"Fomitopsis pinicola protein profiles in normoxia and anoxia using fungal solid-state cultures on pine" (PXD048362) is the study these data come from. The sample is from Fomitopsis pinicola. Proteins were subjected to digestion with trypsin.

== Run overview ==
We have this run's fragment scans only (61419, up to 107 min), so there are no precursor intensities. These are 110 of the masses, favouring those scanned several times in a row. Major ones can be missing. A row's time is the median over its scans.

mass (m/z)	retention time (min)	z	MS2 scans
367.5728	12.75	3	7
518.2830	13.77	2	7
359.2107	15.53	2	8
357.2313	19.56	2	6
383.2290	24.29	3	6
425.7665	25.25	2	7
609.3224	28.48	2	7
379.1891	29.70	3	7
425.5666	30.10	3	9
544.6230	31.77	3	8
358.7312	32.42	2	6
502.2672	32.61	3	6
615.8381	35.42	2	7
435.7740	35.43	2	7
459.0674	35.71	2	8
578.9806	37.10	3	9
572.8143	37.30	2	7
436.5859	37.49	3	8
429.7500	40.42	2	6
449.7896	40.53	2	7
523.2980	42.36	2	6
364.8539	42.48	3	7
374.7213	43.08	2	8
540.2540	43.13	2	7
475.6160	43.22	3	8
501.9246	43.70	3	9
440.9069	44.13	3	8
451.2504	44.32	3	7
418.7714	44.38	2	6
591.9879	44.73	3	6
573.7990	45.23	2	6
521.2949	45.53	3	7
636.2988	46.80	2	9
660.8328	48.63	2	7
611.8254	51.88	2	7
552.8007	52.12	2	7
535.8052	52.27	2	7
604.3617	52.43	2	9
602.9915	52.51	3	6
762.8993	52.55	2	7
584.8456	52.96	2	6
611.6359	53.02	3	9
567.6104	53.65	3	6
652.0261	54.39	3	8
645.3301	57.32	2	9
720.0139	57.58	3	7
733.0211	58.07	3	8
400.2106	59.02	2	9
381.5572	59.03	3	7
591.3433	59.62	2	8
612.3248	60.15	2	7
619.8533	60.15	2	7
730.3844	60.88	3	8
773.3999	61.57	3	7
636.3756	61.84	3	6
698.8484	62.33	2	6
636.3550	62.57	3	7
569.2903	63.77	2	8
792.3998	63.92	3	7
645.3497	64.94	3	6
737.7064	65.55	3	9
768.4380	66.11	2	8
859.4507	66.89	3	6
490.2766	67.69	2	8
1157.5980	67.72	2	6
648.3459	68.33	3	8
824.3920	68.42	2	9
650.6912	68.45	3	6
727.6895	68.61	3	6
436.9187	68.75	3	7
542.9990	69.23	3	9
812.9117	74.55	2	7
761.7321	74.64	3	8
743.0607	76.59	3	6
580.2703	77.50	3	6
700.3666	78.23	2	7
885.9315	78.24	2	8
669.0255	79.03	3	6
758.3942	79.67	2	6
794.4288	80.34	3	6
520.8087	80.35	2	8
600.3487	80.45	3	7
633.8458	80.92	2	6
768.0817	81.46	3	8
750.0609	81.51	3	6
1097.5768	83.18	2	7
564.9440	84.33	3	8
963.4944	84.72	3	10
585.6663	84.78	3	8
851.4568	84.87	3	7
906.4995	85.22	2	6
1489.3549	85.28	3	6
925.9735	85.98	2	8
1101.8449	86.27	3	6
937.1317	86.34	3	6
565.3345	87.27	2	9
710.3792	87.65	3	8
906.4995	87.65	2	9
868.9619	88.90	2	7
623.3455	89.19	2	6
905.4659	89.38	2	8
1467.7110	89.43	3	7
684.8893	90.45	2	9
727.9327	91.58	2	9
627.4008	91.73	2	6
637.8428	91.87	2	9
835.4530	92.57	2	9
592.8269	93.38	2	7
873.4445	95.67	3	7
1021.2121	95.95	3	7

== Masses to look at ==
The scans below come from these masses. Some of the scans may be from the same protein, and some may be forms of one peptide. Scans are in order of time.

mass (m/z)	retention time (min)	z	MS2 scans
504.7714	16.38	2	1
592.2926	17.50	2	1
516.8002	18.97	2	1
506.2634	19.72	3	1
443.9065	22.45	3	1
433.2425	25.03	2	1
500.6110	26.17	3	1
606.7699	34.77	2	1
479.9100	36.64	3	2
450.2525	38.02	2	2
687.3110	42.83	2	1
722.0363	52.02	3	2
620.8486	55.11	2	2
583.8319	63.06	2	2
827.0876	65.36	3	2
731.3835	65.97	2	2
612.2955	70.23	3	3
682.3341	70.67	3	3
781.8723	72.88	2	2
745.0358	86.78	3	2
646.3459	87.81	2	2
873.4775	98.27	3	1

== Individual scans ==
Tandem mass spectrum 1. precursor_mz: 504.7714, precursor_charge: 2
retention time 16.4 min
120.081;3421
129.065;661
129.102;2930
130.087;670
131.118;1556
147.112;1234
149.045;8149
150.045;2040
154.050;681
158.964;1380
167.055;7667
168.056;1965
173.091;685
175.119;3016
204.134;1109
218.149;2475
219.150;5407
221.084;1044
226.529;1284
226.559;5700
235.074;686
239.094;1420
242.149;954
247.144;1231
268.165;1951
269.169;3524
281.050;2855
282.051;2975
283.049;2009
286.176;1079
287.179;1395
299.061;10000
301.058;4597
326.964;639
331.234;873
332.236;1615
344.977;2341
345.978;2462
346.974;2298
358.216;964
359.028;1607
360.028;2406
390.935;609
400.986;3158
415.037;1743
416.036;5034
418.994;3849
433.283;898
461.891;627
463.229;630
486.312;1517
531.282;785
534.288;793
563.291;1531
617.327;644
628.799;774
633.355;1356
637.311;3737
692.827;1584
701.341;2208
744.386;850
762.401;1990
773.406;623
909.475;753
What each peak is: {"147.112": "y1+ +K", "204.134": "y2+ +G", "534.288": "y5+ +SKD", "633.355": "y6+ +V", "762.401": "y7+ +E", "909.475": "y8+ +F", "247.144": "b2+ +VF", "129.102": "y1-H2O+", "130.087": "y1-NH3+", "744.386": "y7-H2O+", "219.150": "a2+", "120.081": "imm F"}
Best hit: VFEVSKDGK (90%)
Protein: ubiquitinyl hydrolase 1 (FOMPIDRAFT_1021193, S8G7M1, Fomitopsis schrenkii)

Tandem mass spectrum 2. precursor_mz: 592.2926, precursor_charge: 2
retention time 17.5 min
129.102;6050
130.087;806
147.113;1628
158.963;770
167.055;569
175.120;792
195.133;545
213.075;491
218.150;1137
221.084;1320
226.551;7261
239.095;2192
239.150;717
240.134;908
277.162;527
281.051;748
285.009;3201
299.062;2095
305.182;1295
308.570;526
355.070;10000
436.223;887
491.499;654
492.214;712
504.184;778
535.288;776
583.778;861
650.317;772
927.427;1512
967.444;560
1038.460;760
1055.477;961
What each peak is: {"147.113": "y1+ +K", "218.150": "y2+ +A", "305.182": "y3+ +S", "436.223": "y4+ +M", "535.288": "y5+ +V", "650.317": "y6+ +D", "927.427": "y8+ +NY", "1055.477": "y9+ +Q", "129.102": "y1-H2O+", "130.087": "y1-NH3+", "1038.460": "y9-NH3+", "239.150": "b2-H2O+", "240.134": "b2-NH3+", "583.778": "parent-NH3++"}
Best hit: KQNYDVMSAK (99%)
Protein: ubiquitinyl hydrolase 1 (FOMPIDRAFT_1021193, S8G7M1, Fomitopsis schrenkii)

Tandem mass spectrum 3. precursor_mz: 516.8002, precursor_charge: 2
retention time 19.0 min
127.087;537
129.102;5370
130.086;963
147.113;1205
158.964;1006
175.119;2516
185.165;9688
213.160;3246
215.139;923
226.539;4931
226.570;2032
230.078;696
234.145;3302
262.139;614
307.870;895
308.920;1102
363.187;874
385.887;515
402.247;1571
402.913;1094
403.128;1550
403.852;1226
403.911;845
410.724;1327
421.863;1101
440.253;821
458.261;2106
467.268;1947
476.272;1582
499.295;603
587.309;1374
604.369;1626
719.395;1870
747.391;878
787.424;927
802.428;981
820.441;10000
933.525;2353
What each peak is: {"147.113": "y1+ +K", "234.145": "y2+ +S", "363.187": "y3+ +E", "476.272": "y4+ +L", "604.369": "y5+ +K", "719.395": "y6+ +D", "820.441": "y7+ +T", "410.724": "y7++", "933.525": "y8+ +L", "467.268": "y8++", "213.160": "b2+ +VL", "129.102": "y1-H2O+", "130.086": "y1-NH3+", "458.261": "y4-H2O+", "802.428": "y7-H2O+", "185.165": "a2+", "215.139": "int(LT)"}
Best hit: VLTDKLESK (99%)
Protein: ubiquitinyl hydrolase 1 (FOMPIDRAFT_1021193, S8G7M1, Fomitopsis schrenkii)

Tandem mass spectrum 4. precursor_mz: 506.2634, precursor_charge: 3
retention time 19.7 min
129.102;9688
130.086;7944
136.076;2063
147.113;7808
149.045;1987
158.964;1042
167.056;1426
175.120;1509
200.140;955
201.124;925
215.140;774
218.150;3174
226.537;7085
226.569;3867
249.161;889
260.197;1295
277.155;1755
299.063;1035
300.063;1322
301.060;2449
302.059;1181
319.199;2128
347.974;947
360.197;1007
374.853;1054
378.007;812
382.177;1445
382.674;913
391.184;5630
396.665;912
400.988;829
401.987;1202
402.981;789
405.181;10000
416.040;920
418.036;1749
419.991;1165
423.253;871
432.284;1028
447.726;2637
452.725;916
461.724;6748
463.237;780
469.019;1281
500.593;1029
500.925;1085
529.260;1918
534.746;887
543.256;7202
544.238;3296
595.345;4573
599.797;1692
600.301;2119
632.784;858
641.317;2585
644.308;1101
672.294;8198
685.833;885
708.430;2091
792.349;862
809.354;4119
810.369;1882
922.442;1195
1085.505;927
What each peak is: {"147.113": "y1+ +K", "218.150": "y2+ +A", "319.199": "y3+ +T", "432.284": "y4+ +L", "595.345": "y5+ +Y", "708.430": "y6+ +L", "423.253": "y7++ +H", "544.238": "b4+", "672.294": "b5+ +Q", "809.354": "b6+ +H", "405.181": "b6++", "922.442": "b7+ +L", "461.724": "b7++", "1085.505": "b8+ +Y", "543.256": "b8++", "599.797": "b9++ +L", "685.833": "b11++ +TA", "129.102": "y1-H2O+", "130.086": "y1-NH3+", "200.140": "y2-H2O+", "201.124": "y2-NH3+", "396.665": "b6-NH3++", "452.725": "b7-H2O++", "534.746": "b8-NH3++", "641.317": "b10-H2O++", "500.593": "parent-NH3+++", "215.140": "int(LT)", "249.161": "int(LY-CO)", "277.155": "int(LY)", "136.076": "imm Y", "500.925": "parent-NH3+++ 13C", "600.301": "b9++ 13C"}
Best hit: EREEQHLYLTAK (99%)
Protein: ubiquitinyl hydrolase 1 (FOMPIDRAFT_1021193, S8G7M1, Fomitopsis schrenkii)

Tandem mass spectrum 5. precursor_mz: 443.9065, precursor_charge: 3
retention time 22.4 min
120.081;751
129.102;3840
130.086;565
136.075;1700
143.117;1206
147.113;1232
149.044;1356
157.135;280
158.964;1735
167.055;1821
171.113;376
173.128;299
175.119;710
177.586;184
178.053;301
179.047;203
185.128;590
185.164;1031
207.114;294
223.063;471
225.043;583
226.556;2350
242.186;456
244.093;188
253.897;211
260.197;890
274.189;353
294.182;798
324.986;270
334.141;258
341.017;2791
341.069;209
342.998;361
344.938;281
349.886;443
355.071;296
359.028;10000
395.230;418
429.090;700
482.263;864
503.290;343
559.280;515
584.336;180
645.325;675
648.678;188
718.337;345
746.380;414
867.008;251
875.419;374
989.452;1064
What each peak is: {"147.113": "y1+ +K", "294.182": "y2+ +F", "395.230": "y3+ +T", "482.263": "y4+ +S", "645.325": "y5+ +Y", "746.380": "y6+ +T", "875.419": "y7+ +E", "989.452": "y8+ +N", "559.280": "y9++ +K", "584.336": "b5+", "129.102": "y1-H2O+", "130.086": "y1-NH3+", "185.164": "a2+", "120.081": "imm F", "136.075": "imm Y"}
Best hit: VLKNETYSTFK (99%)
Protein: ubiquitinyl hydrolase 1 (FOMPIDRAFT_1021193, S8G7M1, Fomitopsis schrenkii)

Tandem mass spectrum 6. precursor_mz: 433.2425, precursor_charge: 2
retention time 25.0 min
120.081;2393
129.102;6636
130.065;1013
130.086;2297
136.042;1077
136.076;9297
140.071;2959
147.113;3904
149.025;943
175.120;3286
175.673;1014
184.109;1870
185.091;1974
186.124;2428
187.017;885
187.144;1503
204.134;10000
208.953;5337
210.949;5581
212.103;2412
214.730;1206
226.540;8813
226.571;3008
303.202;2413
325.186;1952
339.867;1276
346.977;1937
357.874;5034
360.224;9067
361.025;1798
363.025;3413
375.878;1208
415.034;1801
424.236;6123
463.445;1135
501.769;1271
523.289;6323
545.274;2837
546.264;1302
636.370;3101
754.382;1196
What each peak is: {"147.113": "y1+ +K", "204.134": "y2+ +G", "303.202": "y3+ +V", "360.224": "y4+ +G", "523.289": "y5+ +Y", "636.370": "y6+ +L", "129.102": "y1-H2O+", "130.086": "y1-NH3+", "186.124": "y2-H2O+", "212.103": "b2-H2O+", "325.186": "b3-H2O+", "545.274": "b5-H2O+", "424.236": "parent-H2O++", "136.076": "imm Y"}
Best hit: QTLYGVGK (98%)
Protein: ubiquitinyl hydrolase 1 (FOMPIDRAFT_1021193, S8G7M1, Fomitopsis schrenkii)

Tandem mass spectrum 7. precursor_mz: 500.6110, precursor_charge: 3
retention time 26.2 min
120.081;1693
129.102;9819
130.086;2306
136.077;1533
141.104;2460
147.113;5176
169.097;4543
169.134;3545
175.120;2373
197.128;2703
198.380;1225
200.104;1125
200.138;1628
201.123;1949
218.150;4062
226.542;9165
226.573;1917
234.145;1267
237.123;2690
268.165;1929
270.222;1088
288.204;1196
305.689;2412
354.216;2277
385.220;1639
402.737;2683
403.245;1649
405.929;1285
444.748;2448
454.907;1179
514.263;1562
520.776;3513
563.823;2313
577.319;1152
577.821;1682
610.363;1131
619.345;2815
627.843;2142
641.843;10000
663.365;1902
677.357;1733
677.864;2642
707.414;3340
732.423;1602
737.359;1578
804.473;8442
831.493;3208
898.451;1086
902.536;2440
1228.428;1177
What each peak is: {"147.113": "y1+ +K", "218.150": "y2+ +A", "385.220": "b3+ +RLD", "514.263": "b4+ +E", "520.776": "b8++", "577.319": "b9++ +L", "641.843": "b10++ +E", "677.357": "b11++ +A", "129.102": "y1-H2O+", "130.086": "y1-NH3+", "200.138": "y2-H2O+", "201.123": "y2-NH3+", "677.864": "b11++ 13C"}
Best hit: RLDEERLQLEAK (99%)
Protein: ubiquitinyl hydrolase 1 (FOMPIDRAFT_1021193, S8G7M1, Fomitopsis schrenkii)

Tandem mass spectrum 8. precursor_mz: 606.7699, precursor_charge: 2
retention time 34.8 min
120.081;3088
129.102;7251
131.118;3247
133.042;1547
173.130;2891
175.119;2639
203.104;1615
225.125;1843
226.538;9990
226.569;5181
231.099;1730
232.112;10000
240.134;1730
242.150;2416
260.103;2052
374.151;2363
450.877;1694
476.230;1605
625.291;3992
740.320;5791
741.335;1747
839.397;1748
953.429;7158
What each peak is: {"175.119": "y1+ +R", "625.291": "y5+", "740.320": "y6+ +D", "839.397": "y7+ +V", "953.429": "y8+ +N", "260.103": "b2+ +C[Carbamidomethyl]V", "374.151": "b3+ +N", "133.042": "a1+", "232.112": "a2+", "120.081": "imm F"}
Best hit: C[Carbamidomethyl]VNVDFESSR (99%)
Protein: ubiquitinyl hydrolase 1 (FOMPIDRAFT_1021193, S8G7M1, Fomitopsis schrenkii)

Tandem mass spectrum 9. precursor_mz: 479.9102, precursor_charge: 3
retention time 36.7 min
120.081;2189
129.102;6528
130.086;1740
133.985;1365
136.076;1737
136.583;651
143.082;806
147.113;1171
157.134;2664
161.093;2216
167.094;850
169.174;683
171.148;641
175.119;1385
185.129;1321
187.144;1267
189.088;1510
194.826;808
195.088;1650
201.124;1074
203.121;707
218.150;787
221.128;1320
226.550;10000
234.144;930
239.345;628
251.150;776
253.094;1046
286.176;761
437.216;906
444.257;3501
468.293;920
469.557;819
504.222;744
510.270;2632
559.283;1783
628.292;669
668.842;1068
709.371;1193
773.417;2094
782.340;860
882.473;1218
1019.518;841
What each peak is: {"147.113": "y1+ +K", "218.150": "y2+ +A", "468.293": "y4+ +HL", "882.473": "y8+", "1019.518": "y9+ +H", "510.270": "y9++", "668.842": "y12++ +SMV", "189.088": "b2+ +TS", "129.102": "y1-H2O+", "130.086": "y1-NH3+", "201.124": "y2-NH3+", "161.093": "a2+", "437.216": "int(HDLA)"}
Best hit: TSMVHDLADHLAK (99%)
Protein: ubiquitinyl hydrolase 1 (FOMPIDRAFT_1021193, S8G7M1, Fomitopsis schrenkii)

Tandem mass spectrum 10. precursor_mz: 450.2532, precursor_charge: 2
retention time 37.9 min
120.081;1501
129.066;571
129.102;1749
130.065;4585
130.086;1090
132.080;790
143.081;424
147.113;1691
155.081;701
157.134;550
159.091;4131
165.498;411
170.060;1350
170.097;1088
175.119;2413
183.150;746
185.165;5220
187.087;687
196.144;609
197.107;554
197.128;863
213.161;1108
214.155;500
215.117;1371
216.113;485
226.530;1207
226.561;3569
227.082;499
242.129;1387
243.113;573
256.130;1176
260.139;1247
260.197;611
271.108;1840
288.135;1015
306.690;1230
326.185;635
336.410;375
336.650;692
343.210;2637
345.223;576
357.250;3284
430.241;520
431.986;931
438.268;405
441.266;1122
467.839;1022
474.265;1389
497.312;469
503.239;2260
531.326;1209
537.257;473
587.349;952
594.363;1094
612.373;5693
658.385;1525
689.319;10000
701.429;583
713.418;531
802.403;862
What each peak is: {"147.113": "y1+ +K", "260.197": "y2+ +L", "357.250": "y3+ +P", "612.373": "y6+ +PGT", "306.690": "y6++", "713.418": "y7+ +T", "288.135": "b2+ +WT", "129.102": "y1-H2O+", "130.086": "y1-NH3+", "497.312": "y5-H2O+", "594.363": "y6-H2O+", "260.139": "a2+", "256.130": "int(TPG)", "159.091": "imm W"}
Best hit: WTPGTPLK (99%)
Protein: ubiquitinyl hydrolase 1 (FOMPIDRAFT_1021193, S8G7M1, Fomitopsis schrenkii)
Further peaks fit a co-eluting peptide: VIWC[Carbamidomethyl]PAR, 2+, precursor 451.24. Ions: y1+ 175.119, b2+ 213.161, y3+ 343.210, y4+ 503.239, y5+ 689.319, y6+ 802.403

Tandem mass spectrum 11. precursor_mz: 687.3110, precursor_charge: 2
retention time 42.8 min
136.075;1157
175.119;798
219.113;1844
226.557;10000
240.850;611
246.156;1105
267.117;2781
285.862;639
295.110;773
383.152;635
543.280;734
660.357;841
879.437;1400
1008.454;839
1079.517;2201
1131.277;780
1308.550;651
What each peak is: {"175.119": "y1+ +R", "246.156": "y2+ +A", "879.437": "y8+", "1079.517": "y10+ +AE", "295.110": "b2+ +YM", "267.117": "a2+", "136.075": "imm Y"}
Best hit: YMAEGYGLQDAR (90%)
Protein: ubiquitinyl hydrolase 1 (FOMPIDRAFT_1021193, S8G7M1, Fomitopsis schrenkii)

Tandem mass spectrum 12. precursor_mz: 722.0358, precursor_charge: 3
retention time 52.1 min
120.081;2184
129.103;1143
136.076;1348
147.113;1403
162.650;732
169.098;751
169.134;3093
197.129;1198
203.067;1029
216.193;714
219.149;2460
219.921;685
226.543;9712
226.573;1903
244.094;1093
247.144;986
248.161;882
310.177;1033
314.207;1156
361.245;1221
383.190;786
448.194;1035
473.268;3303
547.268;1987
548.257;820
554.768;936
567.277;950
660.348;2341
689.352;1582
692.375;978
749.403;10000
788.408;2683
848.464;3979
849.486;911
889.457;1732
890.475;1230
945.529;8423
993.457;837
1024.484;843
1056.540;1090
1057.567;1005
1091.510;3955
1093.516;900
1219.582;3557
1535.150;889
What each peak is: {"147.113": "y1+ +K", "248.161": "y2+ +T", "361.245": "y3+ +L", "692.375": "y6+ +TTE", "749.403": "y7+ +G", "848.464": "y8+ +V", "945.529": "y9+ +P", "473.268": "y9++", "247.144": "b2+ +VF", "547.268": "b4+ +YH", "660.348": "b5+ +L", "788.408": "b6+ +Q", "889.457": "b7+ +T", "1091.510": "b9+ +SD", "1219.582": "b10+ +Q", "129.103": "y1-H2O+", "1056.540": "y10-NH3+", "1024.484": "y18-NH3++", "219.149": "a2+", "169.134": "int(PV-CO)", "197.129": "int(PV)", "203.067": "int(SD)", "244.094": "int(DQ)", "120.081": "imm F", "136.076": "imm Y"}
Best hit: VFYHLQTSDQPVGTTELTK (99%)
Protein: ubiquitinyl hydrolase 1 (FOMPIDRAFT_1021193, S8G7M1, Fomitopsis schrenkii)

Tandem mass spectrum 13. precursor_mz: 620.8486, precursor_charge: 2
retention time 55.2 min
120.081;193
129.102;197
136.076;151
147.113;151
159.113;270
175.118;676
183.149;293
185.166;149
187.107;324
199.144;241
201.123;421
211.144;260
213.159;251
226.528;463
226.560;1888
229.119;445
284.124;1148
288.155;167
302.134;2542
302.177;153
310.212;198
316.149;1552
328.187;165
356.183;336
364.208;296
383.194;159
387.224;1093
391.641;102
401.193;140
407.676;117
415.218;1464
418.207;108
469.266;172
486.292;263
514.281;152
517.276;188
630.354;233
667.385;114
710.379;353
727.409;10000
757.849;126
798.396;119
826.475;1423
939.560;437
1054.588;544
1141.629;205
What each peak is: {"175.118": "y1+ +R", "418.207": "y3+ +NE", "517.276": "y4+ +V", "630.354": "y5+ +I", "727.409": "y6+ +P", "364.208": "y6++", "826.475": "y7+ +V", "939.560": "y8+ +L", "1054.588": "y9+ +D", "1141.629": "y10+ +S", "187.107": "b2+ +VS", "302.134": "b3+ +D", "415.218": "b4+ +L", "514.281": "b5+ +V", "710.379": "y6-NH3+", "284.124": "b3-H2O+", "159.113": "a2+", "387.224": "a4+", "486.292": "a5+", "183.149": "int(PI-CO)", "185.166": "int(LV-CO)", "201.123": "int(DL-CO)", "211.144": "int(PI)", "213.159": "int(LV)", "229.119": "int(DL)", "310.212": "int(LVP)", "316.149": "int(SDL)", "328.187": "int(DLV)"}
Best hit: VSDLVPIVNER (99%)
Protein: ubiquitinyl hydrolase 1 (FOMPIDRAFT_1021193, S8G7M1, Fomitopsis schrenkii)

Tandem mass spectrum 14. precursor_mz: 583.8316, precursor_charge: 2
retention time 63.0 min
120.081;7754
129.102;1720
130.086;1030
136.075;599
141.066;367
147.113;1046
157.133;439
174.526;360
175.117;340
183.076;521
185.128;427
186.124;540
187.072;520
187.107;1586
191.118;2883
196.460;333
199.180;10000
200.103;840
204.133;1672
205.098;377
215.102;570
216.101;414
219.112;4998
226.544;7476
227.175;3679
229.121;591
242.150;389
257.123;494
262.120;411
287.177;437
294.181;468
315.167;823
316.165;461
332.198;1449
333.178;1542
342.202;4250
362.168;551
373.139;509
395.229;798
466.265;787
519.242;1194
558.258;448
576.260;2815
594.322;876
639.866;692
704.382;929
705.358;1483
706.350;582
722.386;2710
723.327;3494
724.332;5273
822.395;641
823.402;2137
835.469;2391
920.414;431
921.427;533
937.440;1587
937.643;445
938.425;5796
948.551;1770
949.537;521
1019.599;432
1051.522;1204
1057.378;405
What each peak is: {"147.113": "y1+ +K", "294.181": "y2+ +F", "395.229": "y3+ +T", "466.265": "y4+ +A", "594.322": "y5+ +Q", "722.386": "y6+ +Q", "835.469": "y7+ +I", "948.551": "y8+ +L", "1019.599": "y9+ +A", "219.112": "b2+ +FA", "332.198": "b3+ +L", "129.102": "y1-H2O+", "130.086": "y1-NH3+", "705.358": "y6-NH3+", "191.118": "a2+", "120.081": "imm F"}
Best hit: FALIQQATFK (99%)
Protein: ubiquitinyl hydrolase 1 (FOMPIDRAFT_1021193, S8G7M1, Fomitopsis schrenkii)
Further peaks fit a co-eluting peptide: LLDVFGGEEGK, 2+, precursor 582.30. Ions: y2+ 204.133, b2+ 227.175, y3+ 333.178, b3+ 342.202, y5+ 519.242, y6+ 576.260, y7+ 723.327, y8+ 822.395

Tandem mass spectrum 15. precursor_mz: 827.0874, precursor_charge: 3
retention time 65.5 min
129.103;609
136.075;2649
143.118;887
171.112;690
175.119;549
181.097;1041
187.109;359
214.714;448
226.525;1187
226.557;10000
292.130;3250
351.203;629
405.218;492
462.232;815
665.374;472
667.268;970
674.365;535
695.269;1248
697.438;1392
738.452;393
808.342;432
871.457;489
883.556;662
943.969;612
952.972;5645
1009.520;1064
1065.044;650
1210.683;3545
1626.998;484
What each peak is: {"175.119": "y1+ +R", "697.438": "y6+", "1210.683": "y11+", "674.365": "y12++ +H", "952.972": "y17++", "1009.520": "y18++ +I", "171.112": "b2+ +AV", "462.232": "b4+ +YQ", "665.374": "y12-H2O++", "943.969": "y17-H2O++", "1065.044": "y19-NH3++", "143.118": "a2+", "187.109": "int(SV)", "292.130": "int(YQ)", "136.075": "imm Y"}
Best hit: AVYQIPTEDDHPTESVPLALQR (90%)
Protein: ubiquitinyl hydrolase 1 (FOMPIDRAFT_1021193, S8G7M1, Fomitopsis schrenkii)

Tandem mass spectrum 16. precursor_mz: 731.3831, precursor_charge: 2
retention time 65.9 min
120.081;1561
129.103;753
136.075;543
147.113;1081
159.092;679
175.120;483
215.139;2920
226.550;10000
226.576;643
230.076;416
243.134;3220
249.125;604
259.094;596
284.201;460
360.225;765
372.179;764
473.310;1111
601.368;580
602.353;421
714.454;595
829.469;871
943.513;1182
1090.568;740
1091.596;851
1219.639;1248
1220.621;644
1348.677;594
What each peak is: {"147.113": "y1+ +K", "360.225": "y3+ +NV", "473.310": "y4+ +L", "601.368": "y5+ +Q", "714.454": "y6+ +L", "829.469": "y7+ +D", "943.513": "y8+ +N", "1219.639": "y10+ +EF", "1348.677": "y11+ +E", "243.134": "b2+ +IE", "372.179": "b3+ +E", "129.103": "y1-H2O+", "215.139": "a2+", "230.076": "int(ND)", "259.094": "int(EE)", "120.081": "imm F"}
Best hit: IEEFNDLQLNVK (99%)
Protein: ubiquitinyl hydrolase 1 (FOMPIDRAFT_1021193, S8G7M1, Fomitopsis schrenkii)

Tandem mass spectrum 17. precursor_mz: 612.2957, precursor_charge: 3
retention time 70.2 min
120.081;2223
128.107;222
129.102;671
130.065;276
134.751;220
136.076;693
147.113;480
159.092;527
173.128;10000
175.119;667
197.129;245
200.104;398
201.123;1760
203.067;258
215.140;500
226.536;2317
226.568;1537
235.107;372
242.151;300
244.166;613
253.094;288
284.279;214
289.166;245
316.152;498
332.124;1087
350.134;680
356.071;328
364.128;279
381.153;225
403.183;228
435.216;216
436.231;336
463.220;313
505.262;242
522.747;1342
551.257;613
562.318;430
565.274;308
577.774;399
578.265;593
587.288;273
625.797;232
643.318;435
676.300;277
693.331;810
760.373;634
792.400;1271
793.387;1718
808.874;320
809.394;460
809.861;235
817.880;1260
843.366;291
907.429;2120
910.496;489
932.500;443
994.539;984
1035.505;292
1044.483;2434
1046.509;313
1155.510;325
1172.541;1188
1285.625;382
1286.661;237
What each peak is: {"175.119": "y1+ +R", "289.166": "y2+ +N", "436.231": "y3+ +F", "565.274": "y4+ +E", "693.331": "y5+ +Q", "792.400": "y6+ +V", "907.429": "y7+ +D", "1044.483": "y8+ +H", "522.747": "y8++", "1172.541": "y9+ +Q", "1285.625": "y10+ +L", "643.318": "y10++", "760.373": "y12++ +SF", "817.880": "y13++ +D", "201.123": "b2+ +SL", "316.152": "b3+ +D", "403.183": "b4+ +S", "676.300": "y5-NH3+", "1155.510": "y9-NH3+", "577.774": "y9-H2O++", "578.265": "y9-NH3++", "808.874": "y13-H2O++", "173.128": "a2+", "203.067": "int(DS)", "235.107": "int(SF)", "242.151": "int(LQ)", "253.094": "int(HD)", "332.124": "int(DSF-H2O)", "350.134": "int(DSF)", "381.153": "int(QHD)", "463.220": "int(LDSF)", "120.081": "imm F"}
Best hit: SLDSFLQHDVQEFNR (99%)
Protein: ubiquitinyl hydrolase 1 (FOMPIDRAFT_1021193, S8G7M1, Fomitopsis schrenkii)

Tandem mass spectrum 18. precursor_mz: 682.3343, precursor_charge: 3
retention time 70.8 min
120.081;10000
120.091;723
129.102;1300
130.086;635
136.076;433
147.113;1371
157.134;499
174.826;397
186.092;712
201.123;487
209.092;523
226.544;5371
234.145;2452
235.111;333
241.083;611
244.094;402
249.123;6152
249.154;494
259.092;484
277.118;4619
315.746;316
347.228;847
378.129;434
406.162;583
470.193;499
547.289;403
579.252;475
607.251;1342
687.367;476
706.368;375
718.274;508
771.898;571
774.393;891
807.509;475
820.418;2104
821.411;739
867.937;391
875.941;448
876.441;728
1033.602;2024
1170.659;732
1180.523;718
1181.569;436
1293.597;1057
What each peak is: {"147.113": "y1+ +K", "234.145": "y2+ +S", "347.228": "y3+ +L", "807.509": "y7+", "1033.602": "y9+ +PE", "1170.659": "y10+ +H", "771.898": "y13++ +DQE", "820.418": "y14++ +P", "277.118": "b2+ +FE", "406.162": "b3+ +E", "129.102": "y1-H2O+", "130.086": "y1-NH3+", "875.941": "y15-H2O++", "876.441": "y15-NH3++", "249.123": "a2+", "201.123": "int(SL)", "241.083": "int(EE-H2O)", "244.094": "int(DQ)", "259.092": "int(EE)", "470.193": "int(EPDQ)", "607.251": "int(PDQEH)", "120.081": "imm F"}
Best hit: FEEPDQEHPEFSLILSK (99%)
Protein: ubiquitinyl hydrolase 1 (FOMPIDRAFT_1021193, S8G7M1, Fomitopsis schrenkii)

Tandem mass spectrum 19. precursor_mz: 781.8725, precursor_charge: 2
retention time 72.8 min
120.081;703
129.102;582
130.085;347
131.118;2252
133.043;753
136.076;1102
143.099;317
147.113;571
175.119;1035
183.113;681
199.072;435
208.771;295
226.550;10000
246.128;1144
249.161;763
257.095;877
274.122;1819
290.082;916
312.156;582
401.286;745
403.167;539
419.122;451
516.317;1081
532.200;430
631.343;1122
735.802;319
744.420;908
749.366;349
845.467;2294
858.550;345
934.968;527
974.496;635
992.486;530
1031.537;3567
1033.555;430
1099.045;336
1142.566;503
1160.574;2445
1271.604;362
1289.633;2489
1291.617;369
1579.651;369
What each peak is: none made
Best hit: unidentified

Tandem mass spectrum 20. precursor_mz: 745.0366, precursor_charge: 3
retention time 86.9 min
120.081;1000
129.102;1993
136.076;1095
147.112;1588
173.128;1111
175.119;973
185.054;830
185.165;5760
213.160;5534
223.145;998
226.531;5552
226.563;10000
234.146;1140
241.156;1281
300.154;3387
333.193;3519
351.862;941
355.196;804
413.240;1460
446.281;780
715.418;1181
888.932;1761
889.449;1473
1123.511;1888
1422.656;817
What each peak is: {"147.112": "y1+ +K", "234.146": "y2+ +S", "1123.511": "y9+", "1422.656": "y11+ +LW", "888.932": "y15++", "213.160": "b2+ +VL", "129.102": "y1-H2O+", "185.165": "a2+", "355.196": "int(PTGV)", "120.081": "imm F", "136.076": "imm Y"}
Best hit: VLEDPTGVLWHNFVNYDSK (90%)
Protein: ubiquitinyl hydrolase 1 (FOMPIDRAFT_1021193, S8G7M1, Fomitopsis schrenkii)

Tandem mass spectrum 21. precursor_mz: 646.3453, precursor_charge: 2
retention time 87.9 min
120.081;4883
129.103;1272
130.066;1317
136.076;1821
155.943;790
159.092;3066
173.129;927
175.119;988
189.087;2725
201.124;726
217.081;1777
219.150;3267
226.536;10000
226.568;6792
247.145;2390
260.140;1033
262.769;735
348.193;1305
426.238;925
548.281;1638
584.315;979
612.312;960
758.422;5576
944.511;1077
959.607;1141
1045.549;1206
What each peak is: {"548.281": "y4+", "758.422": "y6+ +PL", "1045.549": "y8+ +TW", "247.145": "b2+ +VF", "348.193": "b3+ +T", "129.103": "y1-H2O+", "219.150": "a2+", "426.238": "int(PLTN)", "612.312": "int(PLTNW)", "120.081": "imm F", "159.092": "imm W"}
Best hit: VFTWPLTNWK (90%)
Protein: ubiquitinyl hydrolase 1 (FOMPIDRAFT_1021193, S8G7M1, Fomitopsis schrenkii)

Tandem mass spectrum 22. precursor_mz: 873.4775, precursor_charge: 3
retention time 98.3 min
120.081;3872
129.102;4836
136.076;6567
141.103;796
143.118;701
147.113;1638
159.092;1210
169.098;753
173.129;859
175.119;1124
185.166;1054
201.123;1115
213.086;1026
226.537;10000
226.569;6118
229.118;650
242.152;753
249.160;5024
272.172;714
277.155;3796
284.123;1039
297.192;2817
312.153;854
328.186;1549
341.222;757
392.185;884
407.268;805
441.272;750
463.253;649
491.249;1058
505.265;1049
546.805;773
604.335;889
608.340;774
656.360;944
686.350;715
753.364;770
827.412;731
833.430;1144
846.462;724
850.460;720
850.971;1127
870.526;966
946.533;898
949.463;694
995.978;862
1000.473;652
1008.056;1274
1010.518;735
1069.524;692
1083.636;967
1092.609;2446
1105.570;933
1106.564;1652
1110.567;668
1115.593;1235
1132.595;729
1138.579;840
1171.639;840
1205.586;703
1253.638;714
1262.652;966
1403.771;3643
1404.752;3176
What each peak is: {"147.113": "y1+ +K", "407.268": "y3+ +FL", "1092.609": "y10+", "546.805": "y10++", "1403.771": "y13+ +PDV", "850.460": "y16++ +PAK", "1008.056": "y19++ +ISD", "1171.639": "y22++ +LDV", "277.155": "b2+ +LY", "505.265": "b4+ +LD", "604.335": "b5+ +V", "608.340": "b11++", "1106.564": "b21++", "129.102": "y1-H2O+", "249.160": "a2+", "284.123": "int(DPA)", "297.192": "int(PAK)", "312.153": "int(PDV)", "328.186": "int(LDV)", "392.185": "int(YLD)", "441.272": "int(LDVI)", "491.249": "int(YLDV)", "120.081": "imm F", "136.076": "imm Y"}
Best hit: LYLDVISDPAKPDVPSGSIMIFLK (90%)
Protein: ubiquitinyl hydrolase 1 (FOMPIDRAFT_1021193, S8G7M1, Fomitopsis schrenkii)

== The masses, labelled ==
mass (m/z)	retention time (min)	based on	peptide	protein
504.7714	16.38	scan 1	VFEVSKDGK	ubiquitinyl hydrolase 1 (S8G7M1)
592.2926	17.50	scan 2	KQNYDVMSAK	ubiquitinyl hydrolase 1 (S8G7M1)
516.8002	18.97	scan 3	VLTDKLESK	ubiquitinyl hydrolase 1 (S8G7M1)
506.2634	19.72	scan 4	EREEQHLYLTAK	ubiquitinyl hydrolase 1 (S8G7M1)
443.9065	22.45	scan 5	VLKNETYSTFK	ubiquitinyl hydrolase 1 (S8G7M1)
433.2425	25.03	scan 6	QTLYGVGK	ubiquitinyl hydrolase 1 (S8G7M1)
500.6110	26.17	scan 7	RLDEERLQLEAK	ubiquitinyl hydrolase 1 (S8G7M1)
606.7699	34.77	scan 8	C[Carbamidomethyl]VNVDFESSR	ubiquitinyl hydrolase 1 (S8G7M1)
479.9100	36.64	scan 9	TSMVHDLADHLAK	ubiquitinyl hydrolase 1 (S8G7M1)
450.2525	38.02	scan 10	WTPGTPLK	ubiquitinyl hydrolase 1 (S8G7M1)
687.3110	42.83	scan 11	YMAEGYGLQDAR	ubiquitinyl hydrolase 1 (S8G7M1)
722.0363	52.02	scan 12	VFYHLQTSDQPVGTTELTK	ubiquitinyl hydrolase 1 (S8G7M1)
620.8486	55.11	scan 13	VSDLVPIVNER	ubiquitinyl hydrolase 1 (S8G7M1)
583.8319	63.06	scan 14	FALIQQATFK	ubiquitinyl hydrolase 1 (S8G7M1)
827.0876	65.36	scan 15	AVYQIPTEDDHPTESVPLALQR	ubiquitinyl hydrolase 1 (S8G7M1)
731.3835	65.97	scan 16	IEEFNDLQLNVK	ubiquitinyl hydrolase 1 (S8G7M1)
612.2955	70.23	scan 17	SLDSFLQHDVQEFNR	ubiquitinyl hydrolase 1 (S8G7M1)
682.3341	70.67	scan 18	FEEPDQEHPEFSLILSK	ubiquitinyl hydrolase 1 (S8G7M1)
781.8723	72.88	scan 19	unlabelled	-
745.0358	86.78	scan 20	VLEDPTGVLWHNFVNYDSK	ubiquitinyl hydrolase 1 (S8G7M1)
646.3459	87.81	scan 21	VFTWPLTNWK	ubiquitinyl hydrolase 1 (S8G7M1)
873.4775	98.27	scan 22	LYLDVISDPAKPDVPSGSIMIFLK	ubiquitinyl hydrolase 1 (S8G7M1)

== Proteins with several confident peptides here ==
- Scans 1, 2, 3, 4, 5, 6, 7, 8, 9, 10, 11, 12, 13, 14, 15, 16, 17, 18, 20, 21 and 22: 21 peptides of ubiquitinyl hydrolase 1 (FOMPIDRAFT_1021193, S8G7M1, Fomitopsis schrenkii). These scans cover residues 45-54, 177-195, 228-268, 274-297, 321-342, 366-377, 542-553, 556-567, 600-610, 669-692, 699-706, 715-725, 728-735, 807-833, 927-939, 953-961 and 1050-1059 of its 1105 residues.